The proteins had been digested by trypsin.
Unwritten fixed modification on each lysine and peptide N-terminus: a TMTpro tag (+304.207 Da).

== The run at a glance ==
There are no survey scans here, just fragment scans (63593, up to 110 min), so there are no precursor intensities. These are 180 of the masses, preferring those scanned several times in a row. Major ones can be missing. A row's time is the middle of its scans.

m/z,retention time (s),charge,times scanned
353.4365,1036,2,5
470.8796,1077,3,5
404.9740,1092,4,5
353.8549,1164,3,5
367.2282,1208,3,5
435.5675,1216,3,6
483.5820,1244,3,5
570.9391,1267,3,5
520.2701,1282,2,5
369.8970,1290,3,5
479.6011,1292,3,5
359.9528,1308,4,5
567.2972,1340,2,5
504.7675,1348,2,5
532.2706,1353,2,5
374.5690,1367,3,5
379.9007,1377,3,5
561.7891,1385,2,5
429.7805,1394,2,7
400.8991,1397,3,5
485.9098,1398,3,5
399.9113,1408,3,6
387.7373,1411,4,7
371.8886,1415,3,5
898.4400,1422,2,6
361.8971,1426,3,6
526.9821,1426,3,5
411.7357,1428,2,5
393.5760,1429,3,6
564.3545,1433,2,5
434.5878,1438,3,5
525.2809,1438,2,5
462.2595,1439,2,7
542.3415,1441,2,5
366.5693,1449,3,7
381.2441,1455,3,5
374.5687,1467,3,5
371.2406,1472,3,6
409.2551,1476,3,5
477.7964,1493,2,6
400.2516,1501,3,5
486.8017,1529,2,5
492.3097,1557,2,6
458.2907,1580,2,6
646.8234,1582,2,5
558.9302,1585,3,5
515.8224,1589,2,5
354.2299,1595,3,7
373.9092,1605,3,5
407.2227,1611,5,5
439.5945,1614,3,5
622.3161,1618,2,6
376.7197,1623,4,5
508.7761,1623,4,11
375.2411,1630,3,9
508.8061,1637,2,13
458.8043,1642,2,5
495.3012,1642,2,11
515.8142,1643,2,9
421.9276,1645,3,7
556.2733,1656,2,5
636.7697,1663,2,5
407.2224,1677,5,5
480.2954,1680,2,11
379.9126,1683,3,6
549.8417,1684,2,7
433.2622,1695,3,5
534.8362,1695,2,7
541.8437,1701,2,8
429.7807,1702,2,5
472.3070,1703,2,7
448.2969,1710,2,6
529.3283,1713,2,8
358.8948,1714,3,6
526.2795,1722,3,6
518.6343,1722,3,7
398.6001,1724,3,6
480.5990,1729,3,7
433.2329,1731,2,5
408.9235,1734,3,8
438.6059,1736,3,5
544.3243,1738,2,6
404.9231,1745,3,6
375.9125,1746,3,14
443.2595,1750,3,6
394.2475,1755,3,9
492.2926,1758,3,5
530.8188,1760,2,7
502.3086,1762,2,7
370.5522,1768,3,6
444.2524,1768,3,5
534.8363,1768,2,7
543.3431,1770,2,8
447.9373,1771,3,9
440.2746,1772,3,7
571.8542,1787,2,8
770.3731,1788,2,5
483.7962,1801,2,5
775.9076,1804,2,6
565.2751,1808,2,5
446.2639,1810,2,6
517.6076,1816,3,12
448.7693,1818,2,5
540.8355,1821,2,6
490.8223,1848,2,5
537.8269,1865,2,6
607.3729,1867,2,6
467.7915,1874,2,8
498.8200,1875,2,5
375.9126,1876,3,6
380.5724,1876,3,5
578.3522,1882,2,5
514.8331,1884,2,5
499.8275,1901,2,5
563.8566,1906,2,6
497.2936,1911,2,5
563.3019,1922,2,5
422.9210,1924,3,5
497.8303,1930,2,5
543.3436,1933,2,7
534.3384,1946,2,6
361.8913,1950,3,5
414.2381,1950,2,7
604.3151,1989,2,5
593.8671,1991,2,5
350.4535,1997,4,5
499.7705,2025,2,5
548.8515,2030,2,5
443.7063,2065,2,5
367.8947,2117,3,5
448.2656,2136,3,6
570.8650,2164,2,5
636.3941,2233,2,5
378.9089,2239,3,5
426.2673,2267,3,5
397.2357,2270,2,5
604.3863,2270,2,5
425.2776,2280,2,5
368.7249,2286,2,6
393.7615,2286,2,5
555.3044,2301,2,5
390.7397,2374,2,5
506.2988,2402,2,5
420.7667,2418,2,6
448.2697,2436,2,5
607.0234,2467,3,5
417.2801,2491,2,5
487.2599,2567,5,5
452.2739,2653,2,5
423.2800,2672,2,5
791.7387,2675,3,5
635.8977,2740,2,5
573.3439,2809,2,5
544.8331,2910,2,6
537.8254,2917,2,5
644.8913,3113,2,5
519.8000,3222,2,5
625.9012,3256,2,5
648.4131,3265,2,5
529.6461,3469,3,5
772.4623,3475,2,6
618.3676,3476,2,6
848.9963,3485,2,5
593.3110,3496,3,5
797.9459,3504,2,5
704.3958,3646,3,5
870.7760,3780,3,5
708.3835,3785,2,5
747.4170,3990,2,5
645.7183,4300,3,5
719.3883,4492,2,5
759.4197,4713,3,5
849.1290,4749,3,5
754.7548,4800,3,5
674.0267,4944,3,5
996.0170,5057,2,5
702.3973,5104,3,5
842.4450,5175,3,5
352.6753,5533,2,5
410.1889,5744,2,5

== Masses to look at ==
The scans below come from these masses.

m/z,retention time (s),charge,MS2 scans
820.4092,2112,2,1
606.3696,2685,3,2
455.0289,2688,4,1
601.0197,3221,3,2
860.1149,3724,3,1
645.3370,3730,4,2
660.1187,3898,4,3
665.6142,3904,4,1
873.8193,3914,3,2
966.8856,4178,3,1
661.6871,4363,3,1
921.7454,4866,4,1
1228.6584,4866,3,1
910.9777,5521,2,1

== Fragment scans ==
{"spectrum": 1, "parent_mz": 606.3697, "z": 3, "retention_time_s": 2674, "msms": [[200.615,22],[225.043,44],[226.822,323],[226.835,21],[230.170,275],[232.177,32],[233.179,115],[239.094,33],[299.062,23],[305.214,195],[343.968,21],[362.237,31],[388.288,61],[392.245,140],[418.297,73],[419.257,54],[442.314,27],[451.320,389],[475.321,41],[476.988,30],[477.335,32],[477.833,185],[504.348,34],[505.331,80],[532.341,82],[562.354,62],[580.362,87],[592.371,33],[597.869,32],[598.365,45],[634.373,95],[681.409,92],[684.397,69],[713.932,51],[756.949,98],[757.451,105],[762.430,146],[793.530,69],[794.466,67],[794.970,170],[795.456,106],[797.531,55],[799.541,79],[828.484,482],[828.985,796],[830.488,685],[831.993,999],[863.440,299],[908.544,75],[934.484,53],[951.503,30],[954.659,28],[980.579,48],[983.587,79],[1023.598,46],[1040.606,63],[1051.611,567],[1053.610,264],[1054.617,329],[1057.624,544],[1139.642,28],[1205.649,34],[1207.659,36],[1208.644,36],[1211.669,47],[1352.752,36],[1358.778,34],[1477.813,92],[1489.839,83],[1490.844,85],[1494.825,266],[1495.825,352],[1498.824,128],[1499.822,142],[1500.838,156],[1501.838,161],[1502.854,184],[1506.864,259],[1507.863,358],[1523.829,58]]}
Putative peptide: SLENDAKK
Probability: 90%
Peak labels: 305.214 cleaved tag | 392.245 b(1) | 442.314 y(2)²⁺ | 451.320 y(1) | 477.335 a(2) | 477.833 y(3)²⁺ | 505.331 b(2) | 592.371 y(5)²⁺ | 634.373 b(3) | 863.440 b(5) | 934.484 b(6) | 954.659 y(3)

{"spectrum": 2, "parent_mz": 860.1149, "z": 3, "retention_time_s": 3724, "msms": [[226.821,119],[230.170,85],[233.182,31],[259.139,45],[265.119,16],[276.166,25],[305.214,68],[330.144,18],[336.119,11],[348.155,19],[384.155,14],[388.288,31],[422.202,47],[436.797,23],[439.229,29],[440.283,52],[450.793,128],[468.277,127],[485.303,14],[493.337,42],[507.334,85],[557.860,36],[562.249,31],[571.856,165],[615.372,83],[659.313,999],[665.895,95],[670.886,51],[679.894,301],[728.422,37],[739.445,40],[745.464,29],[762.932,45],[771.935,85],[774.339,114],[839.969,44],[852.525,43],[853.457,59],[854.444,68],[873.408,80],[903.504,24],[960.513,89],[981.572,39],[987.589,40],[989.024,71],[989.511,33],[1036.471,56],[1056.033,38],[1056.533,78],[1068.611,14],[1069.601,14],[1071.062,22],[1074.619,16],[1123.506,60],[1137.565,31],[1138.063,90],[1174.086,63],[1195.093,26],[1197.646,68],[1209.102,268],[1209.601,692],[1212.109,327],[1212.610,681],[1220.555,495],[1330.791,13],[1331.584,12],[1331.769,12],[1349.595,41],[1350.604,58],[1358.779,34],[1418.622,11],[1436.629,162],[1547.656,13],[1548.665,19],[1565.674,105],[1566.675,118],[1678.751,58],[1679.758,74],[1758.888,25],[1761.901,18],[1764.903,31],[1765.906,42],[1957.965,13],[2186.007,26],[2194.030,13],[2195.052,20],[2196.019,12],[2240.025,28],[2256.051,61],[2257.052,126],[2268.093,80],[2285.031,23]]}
Putative peptide: YKIESEPSYVDGYYTR
Probability: 99%
Peak labels: 259.139 y(2)-NH3 | 265.119 int(YT) | 276.166 y(2) | 305.214 cleaved tag | 330.144 int(PSY-H2O) | 336.119 int(DGY) | 348.155 int(PSY) | 384.155 int(GYY) | 422.202 y(3)-NH3 | 439.229 y(3) | 440.283 a(1) | 450.793 b(2)²⁺ | 468.277 b(1) | 507.334 b(3)²⁺ | 562.249 y(9)²⁺ | 571.856 b(4)²⁺ | 615.372 b(5)²⁺ | 659.313 y(5) | 670.886 b(6)-H2O²⁺ | 679.894 b(6)²⁺ | 728.422 b(7)²⁺ | 762.932 b(8)-H2O²⁺ | 771.935 b(8)²⁺ | 774.339 y(6) | 854.444 p-NH3³⁺ | 873.408 y(7) | 960.513 b(11)²⁺ | 989.024 b(12)²⁺ | 1036.471 y(8) | 1056.033 y(15)²⁺ | 1056.533 y(15)²⁺ M+1 | 1123.506 y(9) | 1220.555 y(10) | 1330.791 a(6) | 1331.584 y(11)-H2O | 1349.595 y(11) | 1350.604 y(11) M+1 | 1358.779 b(6) | 1418.622 y(12)-H2O | 1436.629 y(12) | 1547.656 y(13)-H2O | 1548.665 y(13)-H2O M+1 | 1565.674 y(13) | 1566.675 y(13) M+1 | 1678.751 y(14) | 1679.758 y(14) M+1

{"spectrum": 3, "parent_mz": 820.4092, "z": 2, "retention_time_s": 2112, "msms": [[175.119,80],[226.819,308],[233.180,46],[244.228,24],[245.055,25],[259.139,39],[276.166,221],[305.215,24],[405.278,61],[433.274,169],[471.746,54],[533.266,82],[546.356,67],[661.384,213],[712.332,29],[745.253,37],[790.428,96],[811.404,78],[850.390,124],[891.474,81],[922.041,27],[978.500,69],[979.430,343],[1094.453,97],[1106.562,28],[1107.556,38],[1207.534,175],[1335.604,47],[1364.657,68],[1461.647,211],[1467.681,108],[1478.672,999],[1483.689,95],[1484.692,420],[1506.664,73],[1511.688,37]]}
Putative peptide: QLDETSQ(+0.98)QETR
Probability: 90%
Runners-up: QLDETSQQ(+0.98)ETR (5%)
The site of the modification is ambiguous.
Peak labels for the first candidate: 175.119 y(1) | 259.139 y(2)-NH3 | 276.166 y(2) | 305.215 cleaved tag | 405.278 a(1) | 433.274 b(1) | 533.266 y(4) | 546.356 b(2) | 661.384 b(3) | 790.428 b(4) | 811.404 p-H2O²⁺ | 850.390 y(7) | 891.474 b(5) | 978.500 b(6) | 979.430 y(8) | 1094.453 y(9) | 1107.556 b(7) | 1207.534 y(10) | 1364.657 b(9)

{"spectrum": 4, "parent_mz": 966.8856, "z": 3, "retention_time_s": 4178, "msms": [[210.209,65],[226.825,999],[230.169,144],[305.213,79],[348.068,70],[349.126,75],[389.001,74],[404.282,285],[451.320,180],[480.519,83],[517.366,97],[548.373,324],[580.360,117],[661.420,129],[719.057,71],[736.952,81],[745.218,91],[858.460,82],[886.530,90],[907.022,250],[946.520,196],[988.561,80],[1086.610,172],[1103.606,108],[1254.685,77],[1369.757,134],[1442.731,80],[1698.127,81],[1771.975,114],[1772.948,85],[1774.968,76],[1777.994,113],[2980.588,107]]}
Putative peptide: none found

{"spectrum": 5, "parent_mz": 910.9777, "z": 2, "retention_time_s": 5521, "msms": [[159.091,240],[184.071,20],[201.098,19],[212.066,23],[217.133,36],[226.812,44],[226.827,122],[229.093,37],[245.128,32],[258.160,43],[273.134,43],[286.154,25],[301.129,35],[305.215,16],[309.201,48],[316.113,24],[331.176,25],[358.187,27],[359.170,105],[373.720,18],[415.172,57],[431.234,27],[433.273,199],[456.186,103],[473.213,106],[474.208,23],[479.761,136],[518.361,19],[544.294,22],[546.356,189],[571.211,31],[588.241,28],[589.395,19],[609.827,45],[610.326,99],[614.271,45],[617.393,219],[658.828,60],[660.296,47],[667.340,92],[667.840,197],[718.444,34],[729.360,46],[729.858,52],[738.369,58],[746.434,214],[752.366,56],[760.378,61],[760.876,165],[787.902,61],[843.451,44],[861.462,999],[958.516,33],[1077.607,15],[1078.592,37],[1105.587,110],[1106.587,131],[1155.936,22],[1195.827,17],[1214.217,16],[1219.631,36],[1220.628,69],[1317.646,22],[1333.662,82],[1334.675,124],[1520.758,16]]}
Putative peptide: QLAEDPFNNWVAL
Probability: 99%
Peak labels: 159.091 immonium W | 201.098 int(NN-CO) | 217.133 int(PF-CO) | 229.093 int(NN) | 245.128 int(PF) | 258.160 int(WV-CO) | 273.134 int(NW-CO) | 286.154 int(WV) | 301.129 int(NW) | 305.215 cleaved tag | 316.113 int(AED) | 359.170 int(PFN) | 415.172 int(NNW) | 433.273 b(1) | 473.213 int(PFNN) | 518.361 a(2) | 546.356 b(2) | 589.395 a(3) | 617.393 b(3) | 718.444 a(4) | 746.434 b(4) | 843.451 b(5)-H2O | 861.462 b(5) | 958.516 b(6) | 1105.587 b(7) | 1106.587 b(7) M+1 | 1219.631 b(8) | 1333.662 b(9) | 1334.675 b(9) M+1

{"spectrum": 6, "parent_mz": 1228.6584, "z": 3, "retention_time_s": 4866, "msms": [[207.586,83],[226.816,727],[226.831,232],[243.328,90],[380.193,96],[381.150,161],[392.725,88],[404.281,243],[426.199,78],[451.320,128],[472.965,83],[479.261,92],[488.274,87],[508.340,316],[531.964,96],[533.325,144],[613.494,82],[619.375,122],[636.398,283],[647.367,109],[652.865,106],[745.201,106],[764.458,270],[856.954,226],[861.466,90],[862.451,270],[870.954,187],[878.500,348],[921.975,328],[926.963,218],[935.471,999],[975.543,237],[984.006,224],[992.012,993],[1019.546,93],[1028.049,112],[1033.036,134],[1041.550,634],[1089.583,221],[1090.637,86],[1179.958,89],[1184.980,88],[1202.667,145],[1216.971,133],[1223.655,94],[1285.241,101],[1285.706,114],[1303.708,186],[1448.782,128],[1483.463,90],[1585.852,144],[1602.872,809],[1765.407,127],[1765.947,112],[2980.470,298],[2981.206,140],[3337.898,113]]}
Putative peptide: VENNTLNLTWNHELVPGGDVSVINQQGK
Probability: 99%
Peak labels: 380.193 int(HEL) | 381.150 int(NHE) | 404.281 b(1) | 426.199 int(PGGDV) | 451.320 y(1) | 479.261 int(HELV) | 508.340 y(2) | 533.325 b(2) | 619.375 a(3) | 636.398 y(3) | 647.367 b(3) | 764.458 y(4) | 861.466 y(5)-NH3 | 862.451 b(5) | 870.954 b(12)²⁺ | 878.500 y(5) | 926.963 b(13)-NH3²⁺ | 935.471 b(13)²⁺ | 975.543 b(6) | 992.012 b(14)²⁺ | 1033.036 b(15)-NH3²⁺ | 1041.550 b(15)²⁺ | 1089.583 b(7) | 1090.637 y(7) | 1202.667 b(8) | 1285.706 b(9)-H2O | 1303.708 b(9) | 1448.782 y(11) | 1602.872 y(13)

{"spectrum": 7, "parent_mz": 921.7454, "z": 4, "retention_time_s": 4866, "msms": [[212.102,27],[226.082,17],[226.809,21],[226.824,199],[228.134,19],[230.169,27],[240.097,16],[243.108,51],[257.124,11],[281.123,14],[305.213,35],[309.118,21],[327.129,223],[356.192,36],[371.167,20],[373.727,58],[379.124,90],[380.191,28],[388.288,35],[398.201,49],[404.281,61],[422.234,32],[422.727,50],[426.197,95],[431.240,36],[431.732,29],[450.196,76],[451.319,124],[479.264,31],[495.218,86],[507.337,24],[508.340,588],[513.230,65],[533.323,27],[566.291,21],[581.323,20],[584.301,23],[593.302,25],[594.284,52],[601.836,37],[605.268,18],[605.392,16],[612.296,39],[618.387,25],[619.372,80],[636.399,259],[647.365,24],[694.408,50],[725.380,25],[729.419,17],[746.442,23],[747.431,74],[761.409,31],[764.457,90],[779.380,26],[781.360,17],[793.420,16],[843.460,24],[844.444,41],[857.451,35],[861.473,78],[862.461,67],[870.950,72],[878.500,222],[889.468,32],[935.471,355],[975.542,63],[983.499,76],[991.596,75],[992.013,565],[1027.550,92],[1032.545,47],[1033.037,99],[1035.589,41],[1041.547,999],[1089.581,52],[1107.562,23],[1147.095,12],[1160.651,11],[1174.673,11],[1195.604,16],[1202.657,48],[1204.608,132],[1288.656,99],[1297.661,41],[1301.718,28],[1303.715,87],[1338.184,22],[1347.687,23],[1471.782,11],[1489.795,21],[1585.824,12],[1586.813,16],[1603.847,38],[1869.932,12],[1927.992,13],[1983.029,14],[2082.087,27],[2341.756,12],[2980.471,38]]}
The same neutral mass as scan 6, in a different charge state and at about the same time. The peaks in common include that scan's b(13)²⁺, b(14)²⁺, b(15)²⁺, y(1), y(2), y(3), y(4) and y(5).
Putative peptide: VENNTLNLTWNHELVPGGDVSVINQQGK
Probability: 99%
Peak labels: 212.102 int(PGG) | 228.134 int(LN) | 243.108 int(NQ) | 257.124 int(QQ) | 305.213 cleaved tag | 327.129 int(PGGD) | 356.192 int(INQ) | 371.167 int(NQQ) | 380.191 int(HEL) | 404.281 b(1) | 426.197 int(PGGDV) | 431.240 y(5)-NH3²⁺ | 451.319 y(1) | 479.264 int(HELV) | 508.340 y(2) | 513.230 int(PGGDVS) | 533.323 b(2) | 618.387 y(3)-H2O | 619.372 a(3) | 636.399 y(3) | 647.365 b(3) | 746.442 y(4)-H2O | 747.431 y(4)-NH3 | 761.409 b(4) | 764.457 y(4) | 793.420 y(13)-NH3²⁺ | 844.444 b(5)-H2O | 861.473 y(5)-NH3 | 862.461 b(5) | 870.950 b(12)²⁺ | 878.500 y(5) | 935.471 b(13)²⁺ | 975.542 b(6) | 983.499 b(14)-NH3²⁺ | 992.013 b(14)²⁺ | 1032.545 b(15)-H2O²⁺ | 1033.037 b(15)-NH3²⁺ | 1041.547 b(15)²⁺ | 1089.581 b(7) | 1147.095 b(18)²⁺ | 1160.651 y(8)-NH3 | 1174.673 a(8) | 1195.604 b(19)-H2O²⁺ | 1202.657 b(8) | 1204.608 b(19)²⁺ | 1288.656 b(21)-H2O²⁺ | 1297.661 b(21)²⁺ | 1303.715 b(9) | 1338.184 b(22)-H2O²⁺ | 1471.782 b(10)-H2O | 1489.795 b(10) | 1585.824 b(11)-H2O | 1586.813 b(11)-NH3 | 1603.847 b(11) | 1869.932 b(13) | 1983.029 b(14) | 2082.087 b(15)

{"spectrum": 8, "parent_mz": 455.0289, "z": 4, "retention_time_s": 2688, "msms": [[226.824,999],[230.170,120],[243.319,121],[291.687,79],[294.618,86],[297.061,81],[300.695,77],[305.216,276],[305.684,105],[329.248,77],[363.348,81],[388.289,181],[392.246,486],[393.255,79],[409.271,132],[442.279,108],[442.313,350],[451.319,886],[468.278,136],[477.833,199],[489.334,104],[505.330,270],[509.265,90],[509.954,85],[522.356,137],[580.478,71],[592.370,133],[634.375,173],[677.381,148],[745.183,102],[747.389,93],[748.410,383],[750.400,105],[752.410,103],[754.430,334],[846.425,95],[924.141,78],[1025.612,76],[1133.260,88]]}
The same neutral mass as scan 1, at another charge and at about the same time. The peaks in common include scan 1's b(1), b(2), b(3), y(1), y(2)²⁺, y(3)²⁺ and y(5)²⁺.
Putative peptide: SLENDAKK
Probability: 99%
Peak labels: 305.216 cleaved tag | 392.246 b(1) | 442.313 y(2)²⁺ | 451.319 y(1) | 477.833 y(3)²⁺ | 505.330 b(2) | 592.370 y(5)²⁺ | 634.375 b(3) | 748.410 b(4)

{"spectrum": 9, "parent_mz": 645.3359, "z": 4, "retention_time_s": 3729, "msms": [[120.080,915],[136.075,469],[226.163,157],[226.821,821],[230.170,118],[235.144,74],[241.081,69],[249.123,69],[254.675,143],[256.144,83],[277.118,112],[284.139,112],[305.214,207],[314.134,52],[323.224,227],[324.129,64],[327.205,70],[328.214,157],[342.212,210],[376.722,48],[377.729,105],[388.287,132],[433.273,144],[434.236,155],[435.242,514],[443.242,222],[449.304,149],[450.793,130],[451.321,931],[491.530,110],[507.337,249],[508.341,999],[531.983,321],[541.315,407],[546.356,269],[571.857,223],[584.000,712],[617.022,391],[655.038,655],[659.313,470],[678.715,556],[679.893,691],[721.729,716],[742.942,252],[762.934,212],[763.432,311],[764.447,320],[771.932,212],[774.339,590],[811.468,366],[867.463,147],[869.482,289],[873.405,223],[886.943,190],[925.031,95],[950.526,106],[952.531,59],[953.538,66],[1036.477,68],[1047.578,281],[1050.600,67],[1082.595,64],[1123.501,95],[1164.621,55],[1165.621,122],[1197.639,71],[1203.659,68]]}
Same neutral mass as scan 2, at another charge and at about the same time. Recurring here: that scan's b(4)²⁺, b(6)²⁺, b(8)²⁺, y(5), y(6), y(7), y(8) and y(9).
Putative peptide: YKIESEPSYVDGYYTR
Probability: 99%
Peak labels: 136.075 immonium Y | 305.214 cleaved tag | 314.134 int(SEP) | 450.793 b(2)²⁺ | 507.337 b(3)²⁺ | 571.857 b(4)²⁺ | 659.313 y(5) | 679.893 b(6)²⁺ | 762.934 b(8)-H2O²⁺ | 763.432 b(8)-H2O²⁺ M+1 | 771.932 b(8)²⁺ | 774.339 y(6) | 873.405 y(7) | 1036.477 y(8) | 1123.501 y(9)

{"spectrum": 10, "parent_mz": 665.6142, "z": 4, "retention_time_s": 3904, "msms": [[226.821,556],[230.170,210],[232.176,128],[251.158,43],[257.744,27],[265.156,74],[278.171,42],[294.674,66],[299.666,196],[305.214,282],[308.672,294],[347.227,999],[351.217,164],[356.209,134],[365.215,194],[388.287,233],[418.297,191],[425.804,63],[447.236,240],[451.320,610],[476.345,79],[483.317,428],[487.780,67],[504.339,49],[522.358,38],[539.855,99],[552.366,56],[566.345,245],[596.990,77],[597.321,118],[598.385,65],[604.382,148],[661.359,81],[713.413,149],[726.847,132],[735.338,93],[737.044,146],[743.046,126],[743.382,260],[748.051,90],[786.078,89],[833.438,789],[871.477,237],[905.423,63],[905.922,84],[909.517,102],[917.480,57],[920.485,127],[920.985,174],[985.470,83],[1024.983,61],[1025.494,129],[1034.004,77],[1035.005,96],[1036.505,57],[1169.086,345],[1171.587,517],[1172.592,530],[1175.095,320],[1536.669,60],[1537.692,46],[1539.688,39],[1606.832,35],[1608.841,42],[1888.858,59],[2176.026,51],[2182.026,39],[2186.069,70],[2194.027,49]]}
Putative peptide: LKDLETQSQDGTFDK with a sodium ion in place of a proton (+21.982 Da) (unlocalised)
Probability: 90%
Peak labels: 305.214 cleaved tag | 418.297 b(1) | 425.804 b(2)²⁺ | 451.320 y(1) | 483.317 b(3)²⁺ | 539.855 b(4)²⁺ | 566.345 y(2) | 604.382 b(5)²⁺ | 661.359 p-NH3⁴⁺ | 713.413 y(3) | 726.847 y(10)²⁺ | 748.051 y(14)³⁺ | 871.477 y(5) | 905.423 y(13)²⁺ | 905.922 y(13)²⁺ M+1

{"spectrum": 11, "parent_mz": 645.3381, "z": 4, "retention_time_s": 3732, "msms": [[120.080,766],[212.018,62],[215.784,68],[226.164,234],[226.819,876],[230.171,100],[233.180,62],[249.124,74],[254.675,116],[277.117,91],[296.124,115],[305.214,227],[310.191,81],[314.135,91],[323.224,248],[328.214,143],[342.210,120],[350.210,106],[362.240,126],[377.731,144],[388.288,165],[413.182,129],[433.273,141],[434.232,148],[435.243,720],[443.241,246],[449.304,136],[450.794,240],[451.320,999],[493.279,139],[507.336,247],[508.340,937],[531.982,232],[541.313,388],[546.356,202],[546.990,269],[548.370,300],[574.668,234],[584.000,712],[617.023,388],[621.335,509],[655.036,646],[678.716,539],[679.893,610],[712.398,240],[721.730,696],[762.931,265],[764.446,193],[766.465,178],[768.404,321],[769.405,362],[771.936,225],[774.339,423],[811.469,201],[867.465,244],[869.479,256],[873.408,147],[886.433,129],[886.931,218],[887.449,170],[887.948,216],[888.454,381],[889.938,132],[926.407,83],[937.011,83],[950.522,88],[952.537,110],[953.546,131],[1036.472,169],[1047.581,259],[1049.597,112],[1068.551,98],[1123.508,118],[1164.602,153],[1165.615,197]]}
Same neutral mass as scan 2, at another charge and at about the same time. The peaks in common include scan 2's b(2)²⁺, b(3)²⁺, b(6)²⁺, b(8)²⁺, y(6), y(7), y(8) and y(9).
Putative peptide: YKIESEPSYVDGYYTR
Probability: 90%
Peak labels: 305.214 cleaved tag | 450.794 b(2)²⁺ | 507.336 b(3)²⁺ | 679.893 b(6)²⁺ | 762.931 b(8)-H2O²⁺ | 771.936 b(8)²⁺ | 774.339 y(6) | 873.408 y(7) | 1036.472 y(8) | 1123.508 y(9)

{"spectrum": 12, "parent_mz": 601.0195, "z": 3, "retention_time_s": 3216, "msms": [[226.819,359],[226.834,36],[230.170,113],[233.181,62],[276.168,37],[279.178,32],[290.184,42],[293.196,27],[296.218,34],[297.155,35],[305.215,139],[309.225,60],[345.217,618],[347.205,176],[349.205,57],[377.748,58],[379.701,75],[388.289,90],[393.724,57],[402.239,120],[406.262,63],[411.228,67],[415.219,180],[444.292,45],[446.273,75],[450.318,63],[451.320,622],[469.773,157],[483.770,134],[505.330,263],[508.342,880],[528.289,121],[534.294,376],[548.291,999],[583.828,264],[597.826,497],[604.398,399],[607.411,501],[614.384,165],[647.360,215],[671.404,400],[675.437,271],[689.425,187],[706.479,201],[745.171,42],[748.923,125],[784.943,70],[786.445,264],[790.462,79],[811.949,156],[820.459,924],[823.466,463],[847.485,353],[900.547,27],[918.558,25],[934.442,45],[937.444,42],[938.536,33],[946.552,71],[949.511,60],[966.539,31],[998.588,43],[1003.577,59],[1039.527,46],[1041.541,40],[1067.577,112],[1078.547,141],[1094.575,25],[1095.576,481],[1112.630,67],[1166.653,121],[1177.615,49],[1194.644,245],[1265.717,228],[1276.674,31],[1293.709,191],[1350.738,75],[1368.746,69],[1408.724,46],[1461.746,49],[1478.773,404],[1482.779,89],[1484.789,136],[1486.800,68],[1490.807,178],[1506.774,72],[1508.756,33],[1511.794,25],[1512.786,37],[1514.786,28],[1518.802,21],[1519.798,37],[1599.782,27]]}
Putative peptide: RIDNYEVVGK
Probability: 99%
Peak labels: 305.215 cleaved tag | 345.217 b(3)²⁺ | 393.724 b(4)-NH3²⁺ | 402.239 b(4)²⁺ | 451.320 y(1) | 483.770 b(5)²⁺ | 508.342 y(2) | 548.291 b(6)²⁺ | 597.826 b(7)²⁺ | 607.411 y(3) | 647.360 b(8)²⁺ | 689.425 b(3) | 706.479 y(4) | 786.445 b(4)-NH3 | 938.536 a(5) | 949.511 b(5)-NH3 | 966.539 b(5) | 998.588 y(6) | 1067.577 a(6) | 1078.547 b(6)-NH3 | 1095.576 b(6) | 1112.630 y(7) | 1166.653 a(7) | 1177.615 b(7)-NH3 | 1194.644 b(7) | 1265.717 a(8) | 1293.709 b(8) | 1350.738 b(9)

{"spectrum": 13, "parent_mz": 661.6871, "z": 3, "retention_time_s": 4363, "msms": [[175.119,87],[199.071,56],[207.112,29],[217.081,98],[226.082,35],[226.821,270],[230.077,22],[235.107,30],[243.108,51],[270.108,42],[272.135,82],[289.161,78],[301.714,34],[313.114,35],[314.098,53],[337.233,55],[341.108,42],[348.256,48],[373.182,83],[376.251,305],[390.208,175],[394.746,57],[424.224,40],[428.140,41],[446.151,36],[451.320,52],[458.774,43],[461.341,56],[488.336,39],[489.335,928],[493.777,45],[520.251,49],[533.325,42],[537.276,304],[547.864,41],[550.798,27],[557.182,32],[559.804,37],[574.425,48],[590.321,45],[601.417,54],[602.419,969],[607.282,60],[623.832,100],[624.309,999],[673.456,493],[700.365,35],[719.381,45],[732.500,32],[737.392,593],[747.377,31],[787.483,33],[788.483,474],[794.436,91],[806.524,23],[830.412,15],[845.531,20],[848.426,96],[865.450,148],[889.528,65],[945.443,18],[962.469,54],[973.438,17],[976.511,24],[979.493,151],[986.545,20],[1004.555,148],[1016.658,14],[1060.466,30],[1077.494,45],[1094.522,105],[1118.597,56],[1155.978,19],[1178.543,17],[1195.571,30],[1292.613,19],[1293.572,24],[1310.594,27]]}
Putative peptide: ALLADTDNQLSFTNR
Probability: 99%
Peak labels: 175.119 y(1) | 199.071 int(DT-H2O) | 207.112 int(SF-CO) | 217.081 int(DT) | 230.077 int(DN) | 235.107 int(SF) | 243.108 int(NQ) | 272.135 y(2)-NH3 | 289.161 y(2) | 348.256 a(1) | 373.182 y(3)-NH3 | 376.251 b(1) | 390.208 y(3) | 424.224 y(7)-H2O²⁺ | 446.151 int(DTDN) | 461.341 a(2) | 489.335 b(2) | 520.251 y(4)-NH3 | 537.276 y(4) | 574.425 a(3) | 602.419 b(3) | 607.282 y(5)-NH3 | 624.309 y(5) | 673.456 b(4) | 719.381 y(6)-H2O | 737.392 y(6) | 788.483 b(5) | 848.426 y(7)-NH3 | 865.450 y(7) | 889.528 b(6) | 962.469 y(8)-NH3 | 979.493 y(8) | 986.545 b(7)-H2O | 1004.555 b(7) | 1077.494 y(9)-NH3 | 1094.522 y(9) | 1118.597 b(8) | 1178.543 y(10)-NH3 | 1195.571 y(10) | 1293.572 y(11)-NH3 | 1310.594 y(11)

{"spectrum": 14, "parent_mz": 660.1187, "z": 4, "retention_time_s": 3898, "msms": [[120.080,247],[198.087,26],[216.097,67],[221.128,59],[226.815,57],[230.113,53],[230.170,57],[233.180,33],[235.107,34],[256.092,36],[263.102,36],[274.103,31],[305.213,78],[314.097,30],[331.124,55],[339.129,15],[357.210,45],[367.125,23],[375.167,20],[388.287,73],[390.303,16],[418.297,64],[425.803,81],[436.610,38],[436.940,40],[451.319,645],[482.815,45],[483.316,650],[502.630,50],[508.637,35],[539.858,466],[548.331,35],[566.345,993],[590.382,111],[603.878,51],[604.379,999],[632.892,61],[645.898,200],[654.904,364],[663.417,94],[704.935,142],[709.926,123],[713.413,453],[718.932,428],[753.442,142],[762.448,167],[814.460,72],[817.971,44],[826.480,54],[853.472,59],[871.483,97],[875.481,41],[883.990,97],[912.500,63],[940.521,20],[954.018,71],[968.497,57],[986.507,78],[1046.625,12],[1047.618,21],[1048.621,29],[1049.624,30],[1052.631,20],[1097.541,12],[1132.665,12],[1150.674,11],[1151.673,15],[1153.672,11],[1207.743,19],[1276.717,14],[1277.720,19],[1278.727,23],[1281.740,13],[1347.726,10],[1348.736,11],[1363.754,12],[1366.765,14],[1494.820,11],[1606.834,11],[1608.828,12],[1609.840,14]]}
Compared with scan 10, this peptide measures about 21.98 Da lighter. Recurring here: that scan's b(2)²⁺, b(3)²⁺, b(4)²⁺, b(5)²⁺, y(1), y(2), y(3) and y(5).
Putative peptide: LKDLETQSQDGTFDK
Probability: 99%
Peak labels: 120.080 immonium F | 198.087 int(QS-H2O) | 216.097 int(QS) | 230.113 int(TQ) | 235.107 int(FD-CO) | 256.092 int(DGT-H2O) | 263.102 int(FD) | 274.103 int(DGT) | 305.213 cleaved tag | 331.124 int(SQD) | 357.210 y(3)²⁺ | 390.303 a(1) | 418.297 b(1) | 425.803 b(2)²⁺ | 451.319 y(1) | 483.316 b(3)²⁺ | 539.858 b(4)²⁺ | 548.331 y(2)-H2O | 566.345 y(2) | 604.379 b(5)²⁺ | 645.898 b(6)-H2O²⁺ | 654.904 b(6)²⁺ | 709.926 b(7)-H2O²⁺ | 713.413 y(3) | 718.932 b(7)²⁺ | 753.442 b(8)-H2O²⁺ | 762.448 b(8)²⁺ | 814.460 y(4) | 817.971 b(9)-NH3²⁺ | 826.480 b(9)²⁺ | 853.472 y(5)-H2O | 871.483 y(5) | 875.481 b(10)-NH3²⁺ | 883.990 b(10)²⁺ | 912.500 b(11)²⁺ | 954.018 b(12)-H2O²⁺ | 968.497 y(6)-H2O | 986.507 y(6) | 1097.541 y(7)-NH3 | 1207.743 b(5)

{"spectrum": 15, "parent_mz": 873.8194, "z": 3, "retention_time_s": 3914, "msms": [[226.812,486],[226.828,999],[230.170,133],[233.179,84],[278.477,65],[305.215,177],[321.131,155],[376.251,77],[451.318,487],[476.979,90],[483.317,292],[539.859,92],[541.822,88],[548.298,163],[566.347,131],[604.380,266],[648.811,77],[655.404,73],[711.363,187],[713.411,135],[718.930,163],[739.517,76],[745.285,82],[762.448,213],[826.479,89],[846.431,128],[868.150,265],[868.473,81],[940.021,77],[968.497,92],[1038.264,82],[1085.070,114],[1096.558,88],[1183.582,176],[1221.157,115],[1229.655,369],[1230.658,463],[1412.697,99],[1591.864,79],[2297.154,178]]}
Putative peptide: LKDLETQSQDGT(-18.01)FDK
Probability: 45%
Runners-up: LKDLETQSQD(-18.01)GTFDK (40%)
The site of the modification is ambiguous.
Peak labels for the first candidate: 305.215 cleaved tag | 451.318 y(1) | 483.317 b(3)²⁺ | 539.859 b(4)²⁺ | 566.347 y(2) | 604.380 b(5)²⁺ | 713.411 y(3) | 718.930 b(7)²⁺ | 762.448 b(8)²⁺ | 826.479 b(9)²⁺ | 868.150 p-NH3³⁺ | 968.497 y(6) | 1085.070 b(14)²⁺ | 1096.558 y(7) | 1183.582 y(8) | 1412.697 y(10)

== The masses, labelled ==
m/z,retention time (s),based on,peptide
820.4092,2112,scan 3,QLDETSQ(+0.98)QETR (site uncertain)
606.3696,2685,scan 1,SLENDAKK
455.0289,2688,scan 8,SLENDAKK
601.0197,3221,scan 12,RIDNYEVVGK
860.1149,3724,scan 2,YKIESEPSYVDGYYTR
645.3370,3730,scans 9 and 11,YKIESEPSYVDGYYTR
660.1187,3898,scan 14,LKDLETQSQDGTFDK
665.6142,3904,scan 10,"LKDLETQSQDGTFDK, carrying a sodium ion in place of a proton (+21.982 Da) at an undetermined site"
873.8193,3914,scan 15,LKDLETQSQDGT(-18.01)FDK (site uncertain)
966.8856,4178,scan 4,unknown
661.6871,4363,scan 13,ALLADTDNQLSFTNR
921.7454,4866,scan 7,VENNTLNLTWNHELVPGGDVSVINQQGK
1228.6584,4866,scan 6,VENNTLNLTWNHELVPGGDVSVINQQGK
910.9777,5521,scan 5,QLAEDPFNNWVAL